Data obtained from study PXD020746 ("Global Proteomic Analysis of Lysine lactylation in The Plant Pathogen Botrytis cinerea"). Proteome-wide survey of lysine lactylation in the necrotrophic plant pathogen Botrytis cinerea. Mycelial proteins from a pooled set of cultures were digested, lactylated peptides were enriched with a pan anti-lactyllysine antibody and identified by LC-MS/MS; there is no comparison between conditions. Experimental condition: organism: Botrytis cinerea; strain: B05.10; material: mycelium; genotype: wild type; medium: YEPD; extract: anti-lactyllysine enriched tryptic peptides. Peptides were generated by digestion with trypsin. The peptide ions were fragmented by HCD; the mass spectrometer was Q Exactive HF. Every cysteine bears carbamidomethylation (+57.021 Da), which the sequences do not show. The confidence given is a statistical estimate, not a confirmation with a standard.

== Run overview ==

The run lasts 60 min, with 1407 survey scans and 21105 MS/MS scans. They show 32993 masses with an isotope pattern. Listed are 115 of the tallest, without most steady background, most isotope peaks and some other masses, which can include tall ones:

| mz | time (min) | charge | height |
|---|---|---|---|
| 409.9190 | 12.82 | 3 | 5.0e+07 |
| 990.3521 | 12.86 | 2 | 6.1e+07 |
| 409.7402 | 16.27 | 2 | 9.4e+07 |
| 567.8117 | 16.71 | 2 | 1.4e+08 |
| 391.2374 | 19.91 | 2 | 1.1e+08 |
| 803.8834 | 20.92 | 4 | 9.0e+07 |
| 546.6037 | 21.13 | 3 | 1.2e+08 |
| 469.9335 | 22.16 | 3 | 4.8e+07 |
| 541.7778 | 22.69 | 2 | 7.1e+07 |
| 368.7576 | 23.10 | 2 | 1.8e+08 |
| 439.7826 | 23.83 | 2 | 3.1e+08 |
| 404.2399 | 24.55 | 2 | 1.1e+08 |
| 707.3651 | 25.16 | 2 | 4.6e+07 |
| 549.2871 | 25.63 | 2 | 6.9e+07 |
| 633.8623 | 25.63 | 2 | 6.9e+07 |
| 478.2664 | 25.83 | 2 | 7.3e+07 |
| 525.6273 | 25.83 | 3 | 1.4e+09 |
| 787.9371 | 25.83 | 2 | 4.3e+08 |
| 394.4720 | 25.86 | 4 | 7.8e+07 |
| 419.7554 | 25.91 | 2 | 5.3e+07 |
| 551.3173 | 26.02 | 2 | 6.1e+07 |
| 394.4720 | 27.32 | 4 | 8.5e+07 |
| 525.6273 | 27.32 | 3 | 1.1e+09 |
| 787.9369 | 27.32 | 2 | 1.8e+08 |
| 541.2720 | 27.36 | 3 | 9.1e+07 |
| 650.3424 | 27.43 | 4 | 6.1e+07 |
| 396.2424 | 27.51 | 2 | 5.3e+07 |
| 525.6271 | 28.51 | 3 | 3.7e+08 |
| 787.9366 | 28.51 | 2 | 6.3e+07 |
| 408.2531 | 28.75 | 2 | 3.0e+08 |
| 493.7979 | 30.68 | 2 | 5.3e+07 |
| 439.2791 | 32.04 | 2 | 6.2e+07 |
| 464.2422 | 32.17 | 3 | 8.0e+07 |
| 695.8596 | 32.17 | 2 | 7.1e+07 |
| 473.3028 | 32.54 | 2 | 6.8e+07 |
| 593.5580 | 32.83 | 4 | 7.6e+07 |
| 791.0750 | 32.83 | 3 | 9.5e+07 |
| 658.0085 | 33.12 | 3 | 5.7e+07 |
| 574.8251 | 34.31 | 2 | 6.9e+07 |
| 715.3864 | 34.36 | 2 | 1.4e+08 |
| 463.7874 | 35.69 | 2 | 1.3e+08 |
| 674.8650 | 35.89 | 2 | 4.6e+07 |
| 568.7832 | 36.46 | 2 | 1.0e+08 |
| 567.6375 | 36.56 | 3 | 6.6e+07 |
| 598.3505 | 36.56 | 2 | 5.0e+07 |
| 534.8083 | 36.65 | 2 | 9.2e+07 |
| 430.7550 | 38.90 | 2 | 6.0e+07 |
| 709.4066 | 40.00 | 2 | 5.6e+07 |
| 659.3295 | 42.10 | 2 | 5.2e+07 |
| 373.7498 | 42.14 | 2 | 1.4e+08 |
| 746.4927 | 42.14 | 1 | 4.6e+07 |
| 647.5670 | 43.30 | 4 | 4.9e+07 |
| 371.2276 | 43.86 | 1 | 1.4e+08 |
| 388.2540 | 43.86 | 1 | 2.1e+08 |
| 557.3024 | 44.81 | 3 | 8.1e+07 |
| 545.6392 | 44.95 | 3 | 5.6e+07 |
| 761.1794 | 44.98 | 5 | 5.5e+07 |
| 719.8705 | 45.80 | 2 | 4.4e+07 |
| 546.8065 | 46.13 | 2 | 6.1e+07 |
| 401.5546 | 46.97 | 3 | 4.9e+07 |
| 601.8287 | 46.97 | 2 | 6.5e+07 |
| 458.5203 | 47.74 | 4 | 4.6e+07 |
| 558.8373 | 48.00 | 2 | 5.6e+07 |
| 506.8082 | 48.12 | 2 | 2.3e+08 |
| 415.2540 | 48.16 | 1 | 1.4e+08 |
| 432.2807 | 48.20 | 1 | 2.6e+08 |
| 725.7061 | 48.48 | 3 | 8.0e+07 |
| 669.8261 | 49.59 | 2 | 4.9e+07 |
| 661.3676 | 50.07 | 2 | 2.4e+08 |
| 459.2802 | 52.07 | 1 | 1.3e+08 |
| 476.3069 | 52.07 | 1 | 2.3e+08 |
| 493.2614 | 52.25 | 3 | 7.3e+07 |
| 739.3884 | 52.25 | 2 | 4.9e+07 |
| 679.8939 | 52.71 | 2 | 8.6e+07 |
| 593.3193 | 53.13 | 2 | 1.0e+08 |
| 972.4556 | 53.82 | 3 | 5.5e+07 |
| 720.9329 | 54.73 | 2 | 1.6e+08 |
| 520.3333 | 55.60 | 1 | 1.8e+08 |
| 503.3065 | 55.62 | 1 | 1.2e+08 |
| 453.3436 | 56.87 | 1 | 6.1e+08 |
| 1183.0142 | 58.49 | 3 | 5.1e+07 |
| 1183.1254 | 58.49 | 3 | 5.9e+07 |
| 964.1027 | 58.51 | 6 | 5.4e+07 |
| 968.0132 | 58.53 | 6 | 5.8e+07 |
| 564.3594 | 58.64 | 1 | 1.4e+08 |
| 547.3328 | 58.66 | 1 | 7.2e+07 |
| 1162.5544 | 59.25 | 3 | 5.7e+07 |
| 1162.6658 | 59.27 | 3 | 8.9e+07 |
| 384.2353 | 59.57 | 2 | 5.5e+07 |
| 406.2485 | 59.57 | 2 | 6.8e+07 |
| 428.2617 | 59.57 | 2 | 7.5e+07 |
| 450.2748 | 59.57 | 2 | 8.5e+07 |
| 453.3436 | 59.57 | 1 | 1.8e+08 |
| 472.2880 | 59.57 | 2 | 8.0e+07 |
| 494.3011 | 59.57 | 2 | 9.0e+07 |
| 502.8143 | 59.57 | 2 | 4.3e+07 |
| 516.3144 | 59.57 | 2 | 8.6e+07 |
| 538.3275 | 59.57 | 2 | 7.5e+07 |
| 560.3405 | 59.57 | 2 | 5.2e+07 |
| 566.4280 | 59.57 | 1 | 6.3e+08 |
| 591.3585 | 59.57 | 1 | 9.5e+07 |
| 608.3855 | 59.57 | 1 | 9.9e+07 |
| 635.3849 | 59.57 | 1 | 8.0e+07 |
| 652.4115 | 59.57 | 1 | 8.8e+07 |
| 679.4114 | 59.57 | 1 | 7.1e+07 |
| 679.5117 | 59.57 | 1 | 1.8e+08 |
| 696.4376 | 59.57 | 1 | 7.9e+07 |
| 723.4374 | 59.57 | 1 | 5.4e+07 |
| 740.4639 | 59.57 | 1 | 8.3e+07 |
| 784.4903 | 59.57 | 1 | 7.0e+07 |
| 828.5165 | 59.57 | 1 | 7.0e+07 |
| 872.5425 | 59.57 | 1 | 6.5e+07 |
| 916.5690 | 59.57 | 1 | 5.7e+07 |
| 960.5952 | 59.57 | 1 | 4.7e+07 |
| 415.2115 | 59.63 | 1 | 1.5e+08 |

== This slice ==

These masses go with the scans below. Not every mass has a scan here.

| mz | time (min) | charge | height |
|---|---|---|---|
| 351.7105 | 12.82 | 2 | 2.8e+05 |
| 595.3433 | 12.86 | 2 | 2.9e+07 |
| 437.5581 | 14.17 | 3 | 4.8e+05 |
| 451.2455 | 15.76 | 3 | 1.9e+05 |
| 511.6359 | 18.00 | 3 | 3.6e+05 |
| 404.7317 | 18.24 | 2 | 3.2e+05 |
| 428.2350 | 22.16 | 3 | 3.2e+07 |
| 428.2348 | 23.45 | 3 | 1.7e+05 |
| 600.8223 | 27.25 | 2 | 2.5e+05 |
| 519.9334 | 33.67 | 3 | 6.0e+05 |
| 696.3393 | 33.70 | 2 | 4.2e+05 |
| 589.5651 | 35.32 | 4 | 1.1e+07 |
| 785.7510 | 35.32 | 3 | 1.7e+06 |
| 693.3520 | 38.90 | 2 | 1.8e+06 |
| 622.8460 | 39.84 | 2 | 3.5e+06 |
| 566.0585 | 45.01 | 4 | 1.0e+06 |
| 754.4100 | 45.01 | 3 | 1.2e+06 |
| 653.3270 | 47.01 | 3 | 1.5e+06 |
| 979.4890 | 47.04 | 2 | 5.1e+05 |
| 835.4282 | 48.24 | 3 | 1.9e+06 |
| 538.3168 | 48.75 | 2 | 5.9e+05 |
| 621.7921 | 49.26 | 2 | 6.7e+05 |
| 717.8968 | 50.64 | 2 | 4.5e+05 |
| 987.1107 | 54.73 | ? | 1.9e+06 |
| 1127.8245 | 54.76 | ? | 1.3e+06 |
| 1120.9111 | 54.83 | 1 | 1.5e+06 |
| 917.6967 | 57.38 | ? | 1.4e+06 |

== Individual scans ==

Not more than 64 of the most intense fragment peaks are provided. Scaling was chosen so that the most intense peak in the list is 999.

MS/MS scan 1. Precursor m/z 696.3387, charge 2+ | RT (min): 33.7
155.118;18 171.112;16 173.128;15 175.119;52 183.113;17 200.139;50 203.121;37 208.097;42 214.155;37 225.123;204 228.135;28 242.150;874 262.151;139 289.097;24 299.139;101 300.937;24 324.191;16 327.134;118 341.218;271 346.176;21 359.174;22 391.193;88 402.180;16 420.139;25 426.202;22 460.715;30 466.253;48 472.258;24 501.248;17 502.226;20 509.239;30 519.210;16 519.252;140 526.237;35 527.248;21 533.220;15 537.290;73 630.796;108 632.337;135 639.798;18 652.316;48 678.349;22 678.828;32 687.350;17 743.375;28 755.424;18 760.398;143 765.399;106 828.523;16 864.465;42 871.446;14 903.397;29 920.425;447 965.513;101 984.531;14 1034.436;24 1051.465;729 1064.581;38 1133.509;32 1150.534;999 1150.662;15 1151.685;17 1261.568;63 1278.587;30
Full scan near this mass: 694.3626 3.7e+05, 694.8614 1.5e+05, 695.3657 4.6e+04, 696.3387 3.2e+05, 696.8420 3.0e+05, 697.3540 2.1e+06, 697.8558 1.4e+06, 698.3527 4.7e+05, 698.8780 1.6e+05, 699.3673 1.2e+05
Peak annotations:
175.119  y1
262.151  y2
391.193  y3
519.252  y4
632.337  y5
760.398  y6
920.425  y7
460.715  y7++
1051.465  y8
526.237  y8++
1150.534  y9
1278.587  y10
639.798  y10++
242.150  b2
341.218  b3
472.258  b4
502.226  y4-NH3
743.375  y6-NH3
903.397  y7-NH3
1034.436  y8-NH3
1133.509  y9-NH3
1261.568  y10-NH3
630.796  y10-H2O++
225.123  b2-NH3
324.191  b3-NH3
214.155  a2
200.139  QV-CO internal
228.135  QV internal
289.097  CQ internal
359.174  QVM internal
402.180  CQL internal
420.139  MCQ internal
533.220  MCQL internal
Proposed peptides:
1. IQVMCQLQESR - 0.90
Looks chimeric with: YYVTVIDAPGHR [z=2] - b2 327.134, b3 426.202, y4 466.253, b4 527.248, y5 537.290, y6 652.316, y7 765.399, y8 864.465, y9 965.513, y10 1064.581

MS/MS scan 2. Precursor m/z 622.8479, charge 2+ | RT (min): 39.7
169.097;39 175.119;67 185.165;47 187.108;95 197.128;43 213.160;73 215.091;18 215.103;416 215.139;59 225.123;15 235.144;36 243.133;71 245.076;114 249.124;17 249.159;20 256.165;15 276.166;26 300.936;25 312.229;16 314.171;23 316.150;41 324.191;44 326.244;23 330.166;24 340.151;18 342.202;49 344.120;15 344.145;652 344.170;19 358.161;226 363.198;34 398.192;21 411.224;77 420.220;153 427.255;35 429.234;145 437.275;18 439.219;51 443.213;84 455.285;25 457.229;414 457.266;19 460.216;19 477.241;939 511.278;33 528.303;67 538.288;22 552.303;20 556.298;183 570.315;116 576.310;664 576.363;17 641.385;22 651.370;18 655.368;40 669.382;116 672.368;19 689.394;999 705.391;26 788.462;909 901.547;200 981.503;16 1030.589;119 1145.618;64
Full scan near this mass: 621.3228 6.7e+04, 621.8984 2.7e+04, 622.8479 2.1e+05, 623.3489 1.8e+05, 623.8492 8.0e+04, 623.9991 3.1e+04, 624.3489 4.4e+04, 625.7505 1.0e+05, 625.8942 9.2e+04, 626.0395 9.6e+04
Peak annotations:
175.119  y1
276.166  y2
363.198  y3
420.220  y4
477.241  y5
576.310  y6
689.394  y7
788.462  y8
901.547  y9
1030.589  y10
1145.618  y11
215.103  b2
344.145  b3
457.229  b4
556.298  b5
669.382  b6
460.216  y5-NH3
672.368  y7-NH3
439.219  b4-H2O
538.288  b5-H2O
651.370  b6-H2O
187.108  a2
316.150  a3
429.234  a4
528.303  a5
641.385  a6
185.165  IV-CO internal
213.160  IV internal
215.139  EI-CO internal
225.123  EI-H2O internal
243.133  EI internal
245.076  DE internal
312.229  VLV internal
324.191  EIV-H2O internal
326.244  IVL internal
340.151  DEI-H2O internal
342.202  EIV internal
358.161  DEI internal
455.285  EIVL internal
Proposed peptides:
1. VDEIVLVGGSTR - 0.99

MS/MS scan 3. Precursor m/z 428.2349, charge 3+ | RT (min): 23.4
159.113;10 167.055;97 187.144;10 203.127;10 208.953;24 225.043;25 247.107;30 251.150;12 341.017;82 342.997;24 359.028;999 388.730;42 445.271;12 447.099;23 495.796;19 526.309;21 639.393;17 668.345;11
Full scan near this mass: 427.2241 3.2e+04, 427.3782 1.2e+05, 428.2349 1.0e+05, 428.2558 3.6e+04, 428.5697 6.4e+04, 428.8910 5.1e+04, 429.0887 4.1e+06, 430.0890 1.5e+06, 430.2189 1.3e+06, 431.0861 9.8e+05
Peak annotations:
526.309  y3
639.393  y4
388.730  y5++
445.271  y6++
495.796  y7++
Proposed peptides:
1. EYTIHLHK[hydroxyisobutyryl]R - 0.35
2. something else - 0.65

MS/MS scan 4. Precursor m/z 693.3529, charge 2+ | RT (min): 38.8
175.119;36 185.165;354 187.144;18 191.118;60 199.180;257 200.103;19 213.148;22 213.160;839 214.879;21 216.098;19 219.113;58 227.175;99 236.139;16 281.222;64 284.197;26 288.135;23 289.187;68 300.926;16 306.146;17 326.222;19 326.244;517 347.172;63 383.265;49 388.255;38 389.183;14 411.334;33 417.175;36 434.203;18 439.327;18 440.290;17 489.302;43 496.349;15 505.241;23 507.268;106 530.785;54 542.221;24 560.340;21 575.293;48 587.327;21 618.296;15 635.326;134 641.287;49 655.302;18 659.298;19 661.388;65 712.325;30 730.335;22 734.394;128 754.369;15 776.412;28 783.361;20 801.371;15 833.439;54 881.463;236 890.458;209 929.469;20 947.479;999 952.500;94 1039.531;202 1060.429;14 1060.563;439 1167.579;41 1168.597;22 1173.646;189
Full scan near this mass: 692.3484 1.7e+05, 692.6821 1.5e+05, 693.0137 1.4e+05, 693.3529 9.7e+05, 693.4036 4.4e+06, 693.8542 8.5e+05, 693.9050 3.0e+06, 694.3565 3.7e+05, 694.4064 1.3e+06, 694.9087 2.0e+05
Peak annotations:
175.119  y1
507.268  y4
635.326  y5
734.394  y6
881.463  y7
952.500  y8
1039.531  y9
219.113  b2
347.172  b3
434.203  b4
505.241  b5
618.296  y5-NH3
575.293  y10-H2O++
417.175  b4-NH3
191.118  a2
288.135  SAF-H2O internal
306.146  SAF internal
Proposed peptides:
1. FAQSAFVQGQFR - 0.99
Looks chimeric with: IVIIGGGDTATVAAK [z=2] - b2 213.160, y3 289.187, b3 326.244, y4 388.255, b4 439.327, y5 489.302, b5 496.349, y6 560.340, y7 661.388, y8 776.412, y9 833.439, y10 890.458, y11 947.479, y12 1060.563, y13 1173.646

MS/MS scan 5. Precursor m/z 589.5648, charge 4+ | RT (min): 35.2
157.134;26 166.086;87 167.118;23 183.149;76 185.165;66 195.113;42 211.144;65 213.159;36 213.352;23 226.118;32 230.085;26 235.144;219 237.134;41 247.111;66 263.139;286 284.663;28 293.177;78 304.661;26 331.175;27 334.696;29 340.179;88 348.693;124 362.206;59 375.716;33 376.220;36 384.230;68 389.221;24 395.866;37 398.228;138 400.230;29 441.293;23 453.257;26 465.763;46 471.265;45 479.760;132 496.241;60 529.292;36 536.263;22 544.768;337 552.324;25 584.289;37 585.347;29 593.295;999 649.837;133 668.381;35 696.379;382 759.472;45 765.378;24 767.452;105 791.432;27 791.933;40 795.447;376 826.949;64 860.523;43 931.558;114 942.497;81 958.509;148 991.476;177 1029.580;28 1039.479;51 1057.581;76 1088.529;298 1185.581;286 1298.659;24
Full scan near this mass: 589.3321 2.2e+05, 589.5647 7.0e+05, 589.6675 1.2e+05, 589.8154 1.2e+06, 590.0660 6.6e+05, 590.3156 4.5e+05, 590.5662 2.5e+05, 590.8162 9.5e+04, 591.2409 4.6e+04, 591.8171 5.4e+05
Peak annotations:
765.378  y6
991.476  y8
496.241  y8++
1088.529  y9
544.768  y9++
1185.581  y10
593.295  y10++
395.866  y10+++
1298.659  y11
649.837  y11++
400.230  b4
471.265  b5
284.663  b6++
696.379  b7
348.693  b7++
795.447  b8
398.228  b8++
958.509  b9
479.760  b9++
1057.581  b10
529.292  b10++
584.289  y10-H2O++
226.118  b3-H2O
453.257  b5-H2O
340.179  b7-NH3++
389.221  b8-H2O++
668.381  a7
767.452  a8
1029.580  a10
167.118  PP-CO internal
183.149  LP-CO internal
185.165  VL-CO internal
195.113  PP internal
211.144  LP internal
213.159  VL internal
235.144  VY-CO internal
263.139  VY internal
362.206  VYV internal
376.220  YVL internal
Proposed peptides:
1. GSVRAPQVYVLPPPEEEMTKK - 0.99

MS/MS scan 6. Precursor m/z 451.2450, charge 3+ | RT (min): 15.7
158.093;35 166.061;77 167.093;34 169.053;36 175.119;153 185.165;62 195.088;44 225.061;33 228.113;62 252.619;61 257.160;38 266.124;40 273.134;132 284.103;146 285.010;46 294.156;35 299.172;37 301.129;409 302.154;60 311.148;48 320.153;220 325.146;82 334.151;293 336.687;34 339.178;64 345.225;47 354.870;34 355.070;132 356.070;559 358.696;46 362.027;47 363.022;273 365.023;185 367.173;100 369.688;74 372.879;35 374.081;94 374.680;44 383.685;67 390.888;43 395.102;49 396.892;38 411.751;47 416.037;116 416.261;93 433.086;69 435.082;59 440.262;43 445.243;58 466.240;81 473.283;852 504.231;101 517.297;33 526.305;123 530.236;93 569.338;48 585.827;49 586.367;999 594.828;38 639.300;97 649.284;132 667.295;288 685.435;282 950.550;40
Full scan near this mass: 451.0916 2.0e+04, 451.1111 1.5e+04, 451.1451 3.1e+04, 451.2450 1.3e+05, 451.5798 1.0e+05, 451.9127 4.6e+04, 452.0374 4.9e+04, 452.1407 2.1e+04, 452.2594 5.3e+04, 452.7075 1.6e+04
Peak annotations:
175.119  y1
345.225  y3
416.261  y4
473.283  y5
586.367  y6
685.435  y7
411.751  y8++
440.262  y9++
950.550  y10
526.305  y11++
594.828  y12++
396.892  y12+++
301.129  b2
530.236  b5
667.295  b6
334.151  b6++
383.685  b7++
158.093  y1-NH3
257.160  y2-NH3
569.338  y6-NH3
517.297  y11-H2O++
585.827  y12-H2O++
649.284  b6-H2O
325.146  b6-H2O++
374.680  b7-H2O++
273.134  a2
639.300  a6
445.243  p-H2O+++
167.093  GH-CO internal
195.088  GH internal
266.124  AGH internal
294.156  GHV internal
299.172  GAAV internal
367.173  HTAG internal
Proposed peptides:
1. YHTAGHVLGAAVR - 0.99

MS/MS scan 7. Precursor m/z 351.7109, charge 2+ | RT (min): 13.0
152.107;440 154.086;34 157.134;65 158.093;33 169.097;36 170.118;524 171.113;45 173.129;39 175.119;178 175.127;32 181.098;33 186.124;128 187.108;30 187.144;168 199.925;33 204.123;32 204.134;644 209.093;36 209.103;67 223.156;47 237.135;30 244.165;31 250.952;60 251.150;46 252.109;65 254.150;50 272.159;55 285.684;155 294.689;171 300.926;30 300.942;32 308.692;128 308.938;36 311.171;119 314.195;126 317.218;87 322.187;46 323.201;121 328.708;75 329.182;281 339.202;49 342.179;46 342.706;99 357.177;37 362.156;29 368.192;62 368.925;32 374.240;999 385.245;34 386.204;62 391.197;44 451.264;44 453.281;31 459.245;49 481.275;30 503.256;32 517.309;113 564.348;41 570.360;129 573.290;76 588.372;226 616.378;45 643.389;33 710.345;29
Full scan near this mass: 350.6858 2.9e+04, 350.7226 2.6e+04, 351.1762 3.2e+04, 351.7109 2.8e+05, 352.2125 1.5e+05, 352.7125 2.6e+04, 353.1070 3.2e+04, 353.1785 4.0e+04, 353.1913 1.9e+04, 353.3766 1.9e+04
Peak annotations:
204.134  y2
317.218  y3
374.240  y4
588.372  y5
294.689  y5++
323.201  y6++
329.182  b3
386.204  b4
186.124  y2-H2O
187.108  y2-NH3
311.171  b3-H2O
368.192  b4-H2O
481.275  b5-H2O
342.706  p-H2O++
171.113  GL internal
244.165  GK[hydroxyisobutyryl]-CO internal
272.159  GK[hydroxyisobutyryl] internal
385.245  K[hydroxyisobutyryl]GL internal
Proposed peptides:
1. GGK[hydroxyisobutyryl]GLGK - 0.90

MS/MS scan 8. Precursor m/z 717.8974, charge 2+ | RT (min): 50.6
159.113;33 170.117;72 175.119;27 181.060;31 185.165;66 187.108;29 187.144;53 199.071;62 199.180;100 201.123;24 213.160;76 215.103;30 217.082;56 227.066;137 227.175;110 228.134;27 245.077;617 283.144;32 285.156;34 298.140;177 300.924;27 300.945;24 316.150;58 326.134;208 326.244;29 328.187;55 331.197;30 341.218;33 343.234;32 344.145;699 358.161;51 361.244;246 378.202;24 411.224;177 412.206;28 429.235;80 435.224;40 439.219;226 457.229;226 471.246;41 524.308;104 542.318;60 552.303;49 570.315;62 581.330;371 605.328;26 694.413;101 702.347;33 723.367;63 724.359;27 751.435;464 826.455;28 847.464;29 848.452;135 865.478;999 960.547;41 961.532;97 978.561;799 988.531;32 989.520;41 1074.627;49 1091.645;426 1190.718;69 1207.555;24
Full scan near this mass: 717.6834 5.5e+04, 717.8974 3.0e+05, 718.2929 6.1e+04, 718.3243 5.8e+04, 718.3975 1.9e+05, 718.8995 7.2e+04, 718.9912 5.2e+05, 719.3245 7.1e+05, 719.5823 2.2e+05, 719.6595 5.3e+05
Peak annotations:
361.244  y2
524.308  y3
581.330  y4
694.413  y5
751.435  y6
865.478  y7
978.561  y8
1091.645  y9
1190.718  y10
245.077  b2
344.145  b3
457.229  b4
570.315  b5
343.234  y2-H2O
848.452  y7-NH3
961.532  y8-NH3
1074.627  y9-NH3
227.066  b2-H2O
326.134  b3-H2O
439.219  b4-H2O
552.303  b5-H2O
723.367  b7-H2O
217.082  a2
316.150  a3
429.235  a4
542.318  a5
185.165  VL-CO internal
187.108  DV-CO internal
199.180  LL-CO internal
213.160  VL internal
215.103  DV internal
227.175  LL internal
228.134  LN internal
285.156  LNG internal
326.244  VLL internal
328.187  DVL internal
341.218  LLN internal
378.202  YK[hydroxyisobutyryl] internal
435.224  GYK[hydroxyisobutyryl] internal
Proposed peptides:
1. EDVLLNGLGYK[hydroxyisobutyryl]K - 0.85
2. EDVLLNGLGYKK[hydroxyisobutyryl] - 0.05

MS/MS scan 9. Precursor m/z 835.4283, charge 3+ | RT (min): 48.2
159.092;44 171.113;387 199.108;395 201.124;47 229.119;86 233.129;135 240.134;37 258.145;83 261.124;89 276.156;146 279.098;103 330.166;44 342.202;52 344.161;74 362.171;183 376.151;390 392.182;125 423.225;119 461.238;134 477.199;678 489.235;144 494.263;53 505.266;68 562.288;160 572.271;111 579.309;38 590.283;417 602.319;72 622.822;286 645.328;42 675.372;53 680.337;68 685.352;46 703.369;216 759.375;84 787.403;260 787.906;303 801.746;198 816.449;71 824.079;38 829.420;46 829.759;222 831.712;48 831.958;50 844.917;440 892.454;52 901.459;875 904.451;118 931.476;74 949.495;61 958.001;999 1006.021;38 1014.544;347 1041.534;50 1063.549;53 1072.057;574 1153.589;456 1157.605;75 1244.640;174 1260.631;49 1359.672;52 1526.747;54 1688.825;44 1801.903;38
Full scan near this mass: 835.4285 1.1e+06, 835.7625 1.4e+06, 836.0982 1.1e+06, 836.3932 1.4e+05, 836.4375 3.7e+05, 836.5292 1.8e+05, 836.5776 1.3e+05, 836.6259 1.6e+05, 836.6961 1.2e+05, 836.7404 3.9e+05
Peak annotations:
276.156  y2
423.225  y3
494.263  y4
904.451  y8
1157.605  y10
579.309  y10++
1244.640  y11
622.822  y11++
1359.672  y12
680.337  y12++
787.403  y13++
1688.825  y14
844.917  y14++
1801.903  y15
901.459  y15++
958.001  y16++
1014.544  y17++
1072.057  y18++
1153.589  y19++
801.746  y20+++
199.108  b2
362.171  b3
477.199  b4
590.283  b5
703.369  b6
816.449  b7
931.476  b8
1260.631  b10
1006.021  b17++
1041.534  b18++
258.145  y2-H2O
892.454  y15-H2O++
949.495  y16-NH3++
1063.549  y18-NH3++
344.161  b3-H2O
572.271  b5-H2O
685.352  b6-H2O
171.113  a2
562.288  a5
675.372  a6
829.420  p-H2O+++
829.759  p-NH3+++
201.124  DI-CO internal
229.119  DI internal
233.129  PY-CO internal
261.124  PY internal
279.098  YD internal
330.166  DK[hydroxyisobutyryl] internal
342.202  DII internal
376.151  PYD internal
392.182  YDI internal
489.235  PYDI internal
505.266  YDII internal
602.319  PYDII internal
787.906  y13++ isotope
Proposed peptides:
1. TPYDIIIDK[hydroxyisobutyryl]DSPRPGQQAFEK - 0.90

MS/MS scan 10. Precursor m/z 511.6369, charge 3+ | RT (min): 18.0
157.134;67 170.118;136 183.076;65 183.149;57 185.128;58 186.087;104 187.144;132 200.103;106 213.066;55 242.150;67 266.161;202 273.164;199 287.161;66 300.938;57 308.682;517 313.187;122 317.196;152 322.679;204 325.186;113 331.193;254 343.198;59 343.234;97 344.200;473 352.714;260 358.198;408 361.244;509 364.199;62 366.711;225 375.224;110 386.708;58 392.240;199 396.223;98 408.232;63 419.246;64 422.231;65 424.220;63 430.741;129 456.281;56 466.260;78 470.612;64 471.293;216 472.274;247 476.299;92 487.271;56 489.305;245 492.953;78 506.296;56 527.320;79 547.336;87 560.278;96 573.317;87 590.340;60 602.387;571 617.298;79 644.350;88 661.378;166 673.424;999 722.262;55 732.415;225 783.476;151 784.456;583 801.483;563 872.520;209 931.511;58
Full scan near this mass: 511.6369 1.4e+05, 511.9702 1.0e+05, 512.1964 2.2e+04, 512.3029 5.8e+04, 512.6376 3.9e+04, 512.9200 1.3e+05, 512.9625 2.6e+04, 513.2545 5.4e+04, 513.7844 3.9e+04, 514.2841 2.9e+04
Peak annotations:
361.244  y2
489.305  y3
602.387  y4
673.424  y5
801.483  y6
872.520  y7
266.161  b2
476.299  b4
590.340  b5
661.378  b6
331.193  b6++
732.415  b7
366.711  b7++
430.741  b8++
931.511  b9
466.260  b9++
343.234  y2-H2O
471.293  y3-H2O
784.456  y6-NH3
573.317  b5-NH3
287.161  b5-NH3++
644.350  b6-NH3
322.679  b6-NH3++
358.198  b7-NH3++
422.231  b8-NH3++
157.134  AL-CO internal
185.128  AL internal
186.087  NA internal
200.103  AQ internal
242.150  LQ internal
313.187  QAL internal
325.186  PLN internal
343.198  QK[hydroxyisobutyryl] internal
396.223  PLNA internal
456.281  LQK[hydroxyisobutyryl] internal
527.320  ALQK[hydroxyisobutyryl] internal
Proposed peptides:
1. HKPLNAAQALQK[hydroxyisobutyryl]K - 0.80
2. HKPLNAAQALQKK[hydroxyisobutyryl] - 0.10

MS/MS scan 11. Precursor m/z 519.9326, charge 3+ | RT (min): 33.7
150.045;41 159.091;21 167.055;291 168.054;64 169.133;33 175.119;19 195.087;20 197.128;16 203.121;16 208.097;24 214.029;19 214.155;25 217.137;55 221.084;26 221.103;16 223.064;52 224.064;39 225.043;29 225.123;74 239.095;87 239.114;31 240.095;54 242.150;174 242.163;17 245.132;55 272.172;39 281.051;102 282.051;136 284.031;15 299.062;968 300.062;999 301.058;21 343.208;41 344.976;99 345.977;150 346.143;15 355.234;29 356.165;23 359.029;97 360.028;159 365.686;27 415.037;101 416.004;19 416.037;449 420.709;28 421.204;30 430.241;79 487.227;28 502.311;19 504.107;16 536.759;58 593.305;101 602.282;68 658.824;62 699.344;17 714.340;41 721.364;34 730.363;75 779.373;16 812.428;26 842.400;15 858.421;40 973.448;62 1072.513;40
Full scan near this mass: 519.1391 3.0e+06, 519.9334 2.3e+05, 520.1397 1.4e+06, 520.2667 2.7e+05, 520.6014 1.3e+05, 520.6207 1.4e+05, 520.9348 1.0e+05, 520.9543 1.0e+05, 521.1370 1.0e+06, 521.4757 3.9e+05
Peak annotations:
175.119  y1
272.172  y2
343.208  y3
430.241  y4
593.305  y5
730.363  y6
365.686  y6++
858.421  y7
973.448  y8
487.227  y8++
1072.513  y9
536.759  y9++
602.282  y10++
658.824  y11++
242.150  b2
355.234  b3
420.709  y7-H2O++
421.204  y7-NH3++
714.340  y12-NH3++
225.123  b2-NH3
214.155  a2
346.143  MVD internal
Proposed peptides:
1. LQLMVDQHYSAPR - 0.99

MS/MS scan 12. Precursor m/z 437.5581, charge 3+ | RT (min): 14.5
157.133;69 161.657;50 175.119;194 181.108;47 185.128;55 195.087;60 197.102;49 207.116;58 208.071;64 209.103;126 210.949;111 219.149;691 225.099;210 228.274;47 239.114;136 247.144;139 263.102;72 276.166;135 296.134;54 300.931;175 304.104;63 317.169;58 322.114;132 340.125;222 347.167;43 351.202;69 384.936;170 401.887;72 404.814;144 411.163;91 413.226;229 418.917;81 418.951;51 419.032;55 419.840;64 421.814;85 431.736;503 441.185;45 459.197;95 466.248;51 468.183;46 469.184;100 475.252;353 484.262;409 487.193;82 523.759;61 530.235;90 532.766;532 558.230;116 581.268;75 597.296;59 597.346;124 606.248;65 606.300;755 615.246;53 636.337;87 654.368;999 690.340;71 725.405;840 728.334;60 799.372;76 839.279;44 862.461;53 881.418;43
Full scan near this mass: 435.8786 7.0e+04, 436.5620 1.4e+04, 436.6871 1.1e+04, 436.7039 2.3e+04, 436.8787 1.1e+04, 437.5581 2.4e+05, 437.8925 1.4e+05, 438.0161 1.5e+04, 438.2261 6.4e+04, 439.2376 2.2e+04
Peak annotations:
175.119  y1
276.166  y2
413.226  y3
207.116  y3++
484.262  y4
597.346  y5
654.368  y6
725.405  y7
862.461  y8
431.736  y8++
475.252  y9++
317.169  y9+++
532.766  y10++
606.300  y11++
247.144  b2
466.248  y4-H2O
523.759  y10-H2O++
597.296  y11-H2O++
219.149  a2
157.133  IA-CO internal
181.108  HA-CO internal
185.128  IA internal
197.102  SH-CO internal
209.103  HA internal
225.099  SH internal
239.114  HT internal
263.102  FD internal
296.134  SHA internal
322.114  DSH-H2O internal
340.125  DSH internal
411.163  DSHA internal
487.193  FDSH internal
Proposed peptides:
1. VFDSHAGIAHTR - 0.99

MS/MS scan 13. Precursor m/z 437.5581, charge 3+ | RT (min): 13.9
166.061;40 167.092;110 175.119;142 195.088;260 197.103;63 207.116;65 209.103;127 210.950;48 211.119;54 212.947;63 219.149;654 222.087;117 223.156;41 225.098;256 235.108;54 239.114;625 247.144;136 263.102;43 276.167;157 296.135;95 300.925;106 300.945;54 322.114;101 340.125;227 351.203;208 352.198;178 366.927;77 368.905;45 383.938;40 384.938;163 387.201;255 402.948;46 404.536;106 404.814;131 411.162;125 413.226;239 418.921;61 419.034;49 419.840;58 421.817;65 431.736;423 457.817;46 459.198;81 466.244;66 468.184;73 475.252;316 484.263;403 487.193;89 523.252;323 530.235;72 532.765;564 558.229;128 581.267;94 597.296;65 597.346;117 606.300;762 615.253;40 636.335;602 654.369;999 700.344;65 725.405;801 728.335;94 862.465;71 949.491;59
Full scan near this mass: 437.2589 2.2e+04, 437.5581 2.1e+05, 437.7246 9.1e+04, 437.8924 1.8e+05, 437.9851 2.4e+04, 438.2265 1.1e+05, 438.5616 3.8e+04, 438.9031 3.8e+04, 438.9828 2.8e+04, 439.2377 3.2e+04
The same precursor as scan 12. Shared peaks include scan 12's y5, y6, y7, y8, y8++, y9++, y10++ and y11++.
Peak annotations:
175.119  y1
276.167  y2
413.226  y3
207.116  y3++
484.263  y4
597.346  y5
654.369  y6
725.405  y7
862.465  y8
431.736  y8++
949.491  y9
475.252  y9++
532.765  y10++
606.300  y11++
404.536  y11+++
247.144  b2
597.296  y11-H2O++
219.149  a2
197.103  SH-CO internal
209.103  HA internal
211.119  HT-CO internal
225.098  SH internal
235.108  FD-CO internal
239.114  HT internal
263.102  FD internal
296.135  SHA internal
322.114  DSH-H2O internal
340.125  DSH internal
411.162  DSHA internal
487.193  FDSH internal
Proposed peptides:
1. VFDSHAGIAHTR - 0.99

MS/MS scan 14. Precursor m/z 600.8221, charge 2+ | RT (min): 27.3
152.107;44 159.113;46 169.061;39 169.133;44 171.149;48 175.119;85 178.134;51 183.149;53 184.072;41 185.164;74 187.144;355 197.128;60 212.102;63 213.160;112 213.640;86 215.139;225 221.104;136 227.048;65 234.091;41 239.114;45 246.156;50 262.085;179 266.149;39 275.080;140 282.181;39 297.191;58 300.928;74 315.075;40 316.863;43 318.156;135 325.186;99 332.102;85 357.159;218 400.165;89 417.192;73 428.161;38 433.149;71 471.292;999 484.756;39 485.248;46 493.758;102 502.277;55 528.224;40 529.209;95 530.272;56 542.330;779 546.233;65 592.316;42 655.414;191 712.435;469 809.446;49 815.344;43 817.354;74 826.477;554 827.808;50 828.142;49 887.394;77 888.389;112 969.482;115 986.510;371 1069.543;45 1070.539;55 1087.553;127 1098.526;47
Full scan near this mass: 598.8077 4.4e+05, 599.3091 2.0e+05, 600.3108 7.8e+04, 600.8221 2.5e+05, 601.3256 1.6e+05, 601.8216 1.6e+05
Peak annotations:
471.292  y5
542.330  y6
655.414  y7
712.435  y8
826.477  y9
986.510  y10
493.758  y10++
1087.553  y11
215.139  b2
546.233  b5
809.446  y9-NH3
969.482  y10-NH3
485.248  y10-NH3++
1069.543  y11-H2O
1070.539  y11-NH3
197.128  b2-H2O
357.159  b3-H2O
528.224  b5-H2O
529.209  b5-NH3
187.144  a2
592.316  p-NH3++
212.102  PGG internal
234.091  TC-CO internal
262.085  TC internal
275.080  CN internal
282.181  IAP internal
325.186  PGGI internal
332.102  CNG internal
433.149  TCNG internal
Proposed peptides:
1. ITCNGIAPGGIK - 0.98

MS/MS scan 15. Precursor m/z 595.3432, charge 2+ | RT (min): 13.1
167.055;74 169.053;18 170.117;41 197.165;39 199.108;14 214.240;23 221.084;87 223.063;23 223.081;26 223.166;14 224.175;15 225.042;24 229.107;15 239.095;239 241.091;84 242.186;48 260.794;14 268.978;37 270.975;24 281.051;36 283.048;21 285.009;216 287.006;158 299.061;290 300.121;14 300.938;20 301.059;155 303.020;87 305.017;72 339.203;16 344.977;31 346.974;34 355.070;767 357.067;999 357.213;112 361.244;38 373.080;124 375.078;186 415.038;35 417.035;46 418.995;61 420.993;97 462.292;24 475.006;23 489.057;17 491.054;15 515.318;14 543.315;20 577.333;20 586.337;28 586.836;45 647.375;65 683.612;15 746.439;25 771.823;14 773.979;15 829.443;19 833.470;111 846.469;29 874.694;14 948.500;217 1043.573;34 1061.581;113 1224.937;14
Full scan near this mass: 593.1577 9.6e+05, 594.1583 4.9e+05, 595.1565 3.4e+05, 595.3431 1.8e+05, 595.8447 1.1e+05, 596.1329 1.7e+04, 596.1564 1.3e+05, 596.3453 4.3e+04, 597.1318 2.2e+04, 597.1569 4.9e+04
Peak annotations: none
Proposed peptides: unidentified

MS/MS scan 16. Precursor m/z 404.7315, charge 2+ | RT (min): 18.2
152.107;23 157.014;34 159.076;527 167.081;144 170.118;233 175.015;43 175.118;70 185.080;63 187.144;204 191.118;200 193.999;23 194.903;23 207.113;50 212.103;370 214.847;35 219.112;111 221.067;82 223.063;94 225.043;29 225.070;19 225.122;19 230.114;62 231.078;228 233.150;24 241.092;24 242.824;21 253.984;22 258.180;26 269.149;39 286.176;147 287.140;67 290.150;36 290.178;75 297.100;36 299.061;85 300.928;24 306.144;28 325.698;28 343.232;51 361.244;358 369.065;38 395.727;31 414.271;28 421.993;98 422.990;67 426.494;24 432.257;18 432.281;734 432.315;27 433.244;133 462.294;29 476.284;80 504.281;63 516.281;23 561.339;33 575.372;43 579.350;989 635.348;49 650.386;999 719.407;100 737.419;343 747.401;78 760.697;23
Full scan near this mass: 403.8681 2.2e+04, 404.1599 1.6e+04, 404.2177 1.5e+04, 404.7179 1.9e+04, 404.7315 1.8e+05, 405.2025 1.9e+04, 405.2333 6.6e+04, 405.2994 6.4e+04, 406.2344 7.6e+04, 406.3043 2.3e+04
Peak annotations:
233.150  y1
361.244  y2
432.281  y3
579.350  y4
290.178  y4++
650.386  y5
325.698  y5++
737.419  y6
159.076  b2
230.114  b3
343.232  y2-H2O
414.271  y3-H2O
561.339  y4-H2O
719.407  y6-H2O
212.103  b3-H2O
395.727  p-H2O++
191.118  AF-CO internal
219.112  AF internal
290.150  AFA internal
306.144  SAF internal
Proposed peptides:
1. ASAFAKK[hydroxyisobutyryl] - 0.60
2. ASAFAK[hydroxyisobutyryl]K - 0.25

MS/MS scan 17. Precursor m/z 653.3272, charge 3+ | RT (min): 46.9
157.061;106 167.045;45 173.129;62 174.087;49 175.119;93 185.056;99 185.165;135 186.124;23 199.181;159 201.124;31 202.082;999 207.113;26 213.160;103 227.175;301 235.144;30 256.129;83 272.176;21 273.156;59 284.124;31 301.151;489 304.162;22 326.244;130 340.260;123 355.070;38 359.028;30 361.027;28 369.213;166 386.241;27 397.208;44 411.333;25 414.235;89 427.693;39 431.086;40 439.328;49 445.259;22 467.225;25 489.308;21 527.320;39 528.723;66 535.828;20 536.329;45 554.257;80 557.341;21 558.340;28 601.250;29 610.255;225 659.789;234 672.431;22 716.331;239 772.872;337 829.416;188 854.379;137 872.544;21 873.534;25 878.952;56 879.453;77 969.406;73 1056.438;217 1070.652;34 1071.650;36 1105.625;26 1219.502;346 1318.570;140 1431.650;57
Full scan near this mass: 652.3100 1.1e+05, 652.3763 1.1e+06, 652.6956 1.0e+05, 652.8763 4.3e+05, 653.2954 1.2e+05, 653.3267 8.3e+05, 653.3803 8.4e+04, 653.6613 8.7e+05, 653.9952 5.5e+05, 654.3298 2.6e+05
Peak annotations:
175.119  y1
304.162  y2
467.225  y3
554.257  y4
854.379  y6
427.693  y6++
969.406  y7
1056.438  y8
528.723  y8++
1219.502  y9
610.255  y9++
1318.570  y10
659.789  y10++
1431.650  y11
716.331  y11++
772.872  y12++
829.416  y13++
878.952  y14++
202.082  b2
301.151  b3
414.235  b4
527.320  b5
601.250  y9-H2O++
185.056  b2-NH3
284.124  b3-NH3
397.208  b4-NH3
174.087  a2
273.156  a3
386.241  a4
185.165  VI-CO internal
199.181  IL-CO internal
213.160  VI internal
227.175  IL internal
326.244  VIL internal
340.260  ILL internal
439.328  VILL internal
489.308  LLVY internal
879.453  y14++ isotope
Proposed peptides:
1. SNVILLVYSDHYSYER - 0.99

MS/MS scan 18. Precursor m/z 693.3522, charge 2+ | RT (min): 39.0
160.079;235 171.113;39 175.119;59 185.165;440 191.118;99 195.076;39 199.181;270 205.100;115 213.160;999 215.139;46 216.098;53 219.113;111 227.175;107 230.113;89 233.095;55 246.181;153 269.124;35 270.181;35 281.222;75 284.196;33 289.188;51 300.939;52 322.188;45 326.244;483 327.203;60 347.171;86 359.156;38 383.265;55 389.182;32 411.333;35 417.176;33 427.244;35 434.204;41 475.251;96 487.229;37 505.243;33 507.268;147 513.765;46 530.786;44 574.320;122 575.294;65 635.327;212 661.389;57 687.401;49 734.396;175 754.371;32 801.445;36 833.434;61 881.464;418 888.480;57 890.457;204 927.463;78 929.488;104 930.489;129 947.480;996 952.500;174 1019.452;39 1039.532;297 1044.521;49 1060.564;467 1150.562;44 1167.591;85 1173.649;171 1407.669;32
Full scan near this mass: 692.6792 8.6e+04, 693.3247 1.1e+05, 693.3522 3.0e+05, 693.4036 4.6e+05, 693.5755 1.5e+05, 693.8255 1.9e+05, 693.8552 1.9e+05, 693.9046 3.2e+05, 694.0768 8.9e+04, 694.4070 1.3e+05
Same precursor as scan 4 and at about the same time. The peaks in common include that scan's b5, y1, y4, y5, y6, y7, y8 and y9.
Peak annotations:
175.119  y1
322.188  y2
507.268  y4
635.327  y5
734.396  y6
881.464  y7
952.500  y8
1039.532  y9
1167.591  y10
219.113  b2
347.171  b3
434.204  b4
505.243  b5
1150.562  y10-NH3
575.294  y10-H2O++
417.176  b4-NH3
487.229  b5-H2O
191.118  a2
Proposed peptides:
1. FAQSAFVQGQFR - 0.99
Looks chimeric with: IVIIGGGDTATVAAK [z=2] - b2 213.160, y3 289.188, b3 326.244, y7 661.389, y9 833.434, y10 890.457, y11 947.480, y12 1060.564, y13 1173.649

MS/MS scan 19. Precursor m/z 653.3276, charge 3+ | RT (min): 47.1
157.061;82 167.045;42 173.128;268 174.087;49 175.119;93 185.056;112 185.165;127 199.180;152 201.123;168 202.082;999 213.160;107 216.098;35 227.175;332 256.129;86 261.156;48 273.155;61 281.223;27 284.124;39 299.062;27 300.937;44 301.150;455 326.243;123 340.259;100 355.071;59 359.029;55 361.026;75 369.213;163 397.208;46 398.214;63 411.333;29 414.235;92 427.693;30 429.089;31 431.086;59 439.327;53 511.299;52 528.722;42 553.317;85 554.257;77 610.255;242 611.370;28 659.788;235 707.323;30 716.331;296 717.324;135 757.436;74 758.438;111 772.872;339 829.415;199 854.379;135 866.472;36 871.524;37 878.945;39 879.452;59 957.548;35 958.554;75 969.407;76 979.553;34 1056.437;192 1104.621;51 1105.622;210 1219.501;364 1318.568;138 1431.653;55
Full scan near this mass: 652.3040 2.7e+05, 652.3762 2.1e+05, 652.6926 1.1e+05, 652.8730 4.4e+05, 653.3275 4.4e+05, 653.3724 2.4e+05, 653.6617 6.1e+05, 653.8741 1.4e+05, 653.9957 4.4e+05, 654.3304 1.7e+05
The same precursor as scan 17 and at about the same time. The peaks in common include that scan's y9++, y10, y10++, y11, y11++, y12++, y13++ and y14++.
Peak annotations:
175.119  y1
554.257  y4
717.324  y5
854.379  y6
427.693  y6++
969.407  y7
1056.437  y8
528.722  y8++
1219.501  y9
610.255  y9++
1318.568  y10
659.788  y10++
1431.653  y11
716.331  y11++
772.872  y12++
829.415  y13++
878.945  y14++
202.082  b2
301.150  b3
414.235  b4
707.323  y11-H2O++
185.056  b2-NH3
284.124  b3-NH3
397.208  b4-NH3
174.087  a2
273.155  a3
185.165  VI-CO internal
199.180  IL-CO internal
213.160  VI internal
227.175  IL internal
326.243  VIL internal
340.259  ILL internal
439.327  VILL internal
879.452  y14++ isotope
Proposed peptides:
1. SNVILLVYSDHYSYER - 0.99

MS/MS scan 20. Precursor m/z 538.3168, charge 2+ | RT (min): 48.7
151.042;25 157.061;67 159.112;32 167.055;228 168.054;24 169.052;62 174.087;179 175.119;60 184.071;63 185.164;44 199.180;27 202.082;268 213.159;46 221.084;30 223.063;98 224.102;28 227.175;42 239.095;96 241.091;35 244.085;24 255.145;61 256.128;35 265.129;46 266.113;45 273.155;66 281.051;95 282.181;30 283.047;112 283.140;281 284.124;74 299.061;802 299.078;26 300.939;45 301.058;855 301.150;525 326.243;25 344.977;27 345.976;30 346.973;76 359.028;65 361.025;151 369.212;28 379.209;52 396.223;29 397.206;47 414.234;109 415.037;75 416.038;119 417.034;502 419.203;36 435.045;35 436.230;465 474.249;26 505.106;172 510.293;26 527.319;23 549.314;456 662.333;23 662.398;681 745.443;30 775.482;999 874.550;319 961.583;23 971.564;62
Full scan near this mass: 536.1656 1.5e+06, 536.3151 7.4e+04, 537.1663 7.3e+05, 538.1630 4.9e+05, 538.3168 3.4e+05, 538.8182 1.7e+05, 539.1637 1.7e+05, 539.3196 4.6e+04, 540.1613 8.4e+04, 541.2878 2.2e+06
Peak annotations:
175.119  y1
379.209  y3
436.230  y4
549.314  y5
662.398  y6
775.482  y7
874.550  y8
961.583  y9
202.082  b2
301.150  b3
414.234  b4
527.319  b5
419.203  y4-NH3
184.071  b2-H2O
283.140  b3-H2O
284.124  b3-NH3
396.223  b4-H2O
397.206  b4-NH3
510.293  b5-NH3
174.087  a2
273.155  a3
185.164  VI-CO internal
199.180  IL-CO internal
213.159  VI internal
227.175  IL internal
326.243  VIL internal
Proposed peptides:
1. NSVILLGGFR - 0.99

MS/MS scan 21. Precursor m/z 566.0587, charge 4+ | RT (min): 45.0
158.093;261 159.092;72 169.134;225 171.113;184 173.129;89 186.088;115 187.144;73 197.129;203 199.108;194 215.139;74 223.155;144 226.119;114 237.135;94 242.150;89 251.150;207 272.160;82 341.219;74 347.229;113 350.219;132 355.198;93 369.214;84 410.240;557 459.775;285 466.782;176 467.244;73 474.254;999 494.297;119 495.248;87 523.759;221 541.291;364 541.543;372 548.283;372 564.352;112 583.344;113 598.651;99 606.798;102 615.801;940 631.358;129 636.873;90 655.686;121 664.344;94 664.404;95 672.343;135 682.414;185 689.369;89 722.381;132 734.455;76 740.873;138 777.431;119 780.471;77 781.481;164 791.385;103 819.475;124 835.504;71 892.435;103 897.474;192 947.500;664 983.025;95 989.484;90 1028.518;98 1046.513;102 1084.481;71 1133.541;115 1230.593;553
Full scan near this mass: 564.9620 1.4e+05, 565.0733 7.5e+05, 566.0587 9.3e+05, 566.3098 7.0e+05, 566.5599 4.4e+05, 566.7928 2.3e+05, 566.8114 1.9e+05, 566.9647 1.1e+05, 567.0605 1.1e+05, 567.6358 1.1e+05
Peak annotations:
347.229  y3
494.297  y4
631.358  y5
791.385  y6
892.435  y7
989.484  y8
495.248  y8++
1046.513  y9
523.759  y9++
1133.541  y10
1230.593  y11
615.801  y11++
672.343  y12++
740.873  y13++
897.474  y16++
598.651  y16+++
541.291  y20++++
197.129  b2
355.198  b4
682.414  b7
781.481  b8
459.775  b9++
636.873  b13++
606.798  y11-H2O++
664.404  b7-H2O
169.134  a2
171.113  GL internal
187.144  LT-CO internal
199.108  PT internal
215.139  LT internal
223.155  HL-CO internal
237.135  VH internal
251.150  HL internal
272.160  TGL internal
350.219  IVH internal
369.214  PTGL internal
583.344  PTGLTI internal
541.543  y20++++ isotope
Proposed peptides:
1. VPTGLTIVHLPSGPTCHFSIK - 0.99

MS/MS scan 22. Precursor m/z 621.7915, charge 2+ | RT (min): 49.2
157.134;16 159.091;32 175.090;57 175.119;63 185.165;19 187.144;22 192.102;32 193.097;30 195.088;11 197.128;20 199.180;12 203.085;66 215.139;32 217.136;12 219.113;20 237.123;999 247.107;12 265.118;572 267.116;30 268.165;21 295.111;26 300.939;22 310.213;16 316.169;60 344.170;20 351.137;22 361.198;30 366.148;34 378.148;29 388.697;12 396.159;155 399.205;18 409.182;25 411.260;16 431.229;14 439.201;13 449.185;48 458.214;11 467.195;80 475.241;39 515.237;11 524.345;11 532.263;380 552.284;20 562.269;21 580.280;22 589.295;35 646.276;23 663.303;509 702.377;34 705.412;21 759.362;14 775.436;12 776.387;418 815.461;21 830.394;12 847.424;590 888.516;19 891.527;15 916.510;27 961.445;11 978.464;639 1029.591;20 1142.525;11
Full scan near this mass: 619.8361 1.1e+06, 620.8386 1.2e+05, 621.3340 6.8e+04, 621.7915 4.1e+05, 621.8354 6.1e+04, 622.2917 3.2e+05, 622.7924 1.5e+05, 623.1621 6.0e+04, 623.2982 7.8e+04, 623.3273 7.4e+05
Peak annotations:
175.119  y1
361.198  y2
475.241  y3
532.263  y4
663.303  y5
776.387  y6
388.697  y6++
847.424  y7
978.464  y8
265.118  b2
396.159  b3
467.195  b4
580.280  b5
344.170  y2-NH3
458.214  y3-NH3
515.237  y4-NH3
646.276  y5-NH3
759.362  y6-NH3
830.394  y7-NH3
961.445  y8-NH3
247.107  b2-H2O
378.148  b3-H2O
449.185  b4-H2O
562.269  b5-H2O
237.123  a2
439.201  a4
552.284  a5
175.090  MA-CO internal
203.085  MA internal
267.116  YM-CO internal
295.111  YM internal
316.169  MAL internal
366.148  YMA internal
159.091  imm. W
Proposed peptides:
1. TYMALMGNWR - 0.99

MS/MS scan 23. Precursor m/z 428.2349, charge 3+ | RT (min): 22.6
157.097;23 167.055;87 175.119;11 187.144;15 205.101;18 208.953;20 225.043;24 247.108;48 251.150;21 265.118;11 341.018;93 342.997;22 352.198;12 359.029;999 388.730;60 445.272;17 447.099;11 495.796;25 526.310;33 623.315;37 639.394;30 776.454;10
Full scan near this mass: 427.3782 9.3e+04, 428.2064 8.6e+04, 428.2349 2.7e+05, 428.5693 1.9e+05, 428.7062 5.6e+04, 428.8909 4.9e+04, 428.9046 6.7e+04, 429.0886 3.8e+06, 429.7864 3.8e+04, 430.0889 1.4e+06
Peak annotations:
175.119  y1
526.310  y3
639.394  y4
776.454  y5
388.730  y5++
445.272  y6++
495.796  y7++
265.118  a2
Proposed peptides:
1. EYTIHLHK[hydroxyisobutyryl]R - 0.40
2. something else - 0.60

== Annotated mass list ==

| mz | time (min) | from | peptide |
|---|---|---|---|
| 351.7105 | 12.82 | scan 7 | GGK[hydroxyisobutyryl]GLGK |
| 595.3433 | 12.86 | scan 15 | unknown |
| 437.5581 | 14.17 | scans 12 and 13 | VFDSHAGIAHTR |
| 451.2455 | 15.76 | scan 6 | YHTAGHVLGAAVR |
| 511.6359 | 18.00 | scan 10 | HKPLNAAQALQK[hydroxyisobutyryl]K (site uncertain) |
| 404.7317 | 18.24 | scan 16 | ASAFAKK[hydroxyisobutyryl] (site uncertain) |
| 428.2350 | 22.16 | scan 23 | EYTIHLHK[hydroxyisobutyryl]R (only a guess) |
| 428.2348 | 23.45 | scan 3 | EYTIHLHK[hydroxyisobutyryl]R (only a guess) |
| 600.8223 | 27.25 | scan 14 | ITCNGIAPGGIK |
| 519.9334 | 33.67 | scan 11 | LQLMVDQHYSAPR |
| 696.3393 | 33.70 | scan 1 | IQVMCQLQESR |
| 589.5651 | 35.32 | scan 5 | GSVRAPQVYVLPPPEEEMTKK |
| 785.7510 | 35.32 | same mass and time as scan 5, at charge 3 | GSVRAPQVYVLPPPEEEMTKK |
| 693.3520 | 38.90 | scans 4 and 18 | FAQSAFVQGQFR |
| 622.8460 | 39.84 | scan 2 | VDEIVLVGGSTR |
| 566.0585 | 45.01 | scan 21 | VPTGLTIVHLPSGPTCHFSIK |
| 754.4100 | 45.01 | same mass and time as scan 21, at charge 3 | VPTGLTIVHLPSGPTCHFSIK |
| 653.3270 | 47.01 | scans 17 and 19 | SNVILLVYSDHYSYER |
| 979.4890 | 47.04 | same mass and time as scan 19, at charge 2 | SNVILLVYSDHYSYER |
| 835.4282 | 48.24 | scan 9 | TPYDIIIDK[hydroxyisobutyryl]DSPRPGQQAFEK |
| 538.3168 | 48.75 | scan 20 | NSVILLGGFR |
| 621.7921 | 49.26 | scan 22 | TYMALMGNWR |
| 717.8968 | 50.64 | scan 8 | EDVLLNGLGYK[hydroxyisobutyryl]K (site uncertain) |
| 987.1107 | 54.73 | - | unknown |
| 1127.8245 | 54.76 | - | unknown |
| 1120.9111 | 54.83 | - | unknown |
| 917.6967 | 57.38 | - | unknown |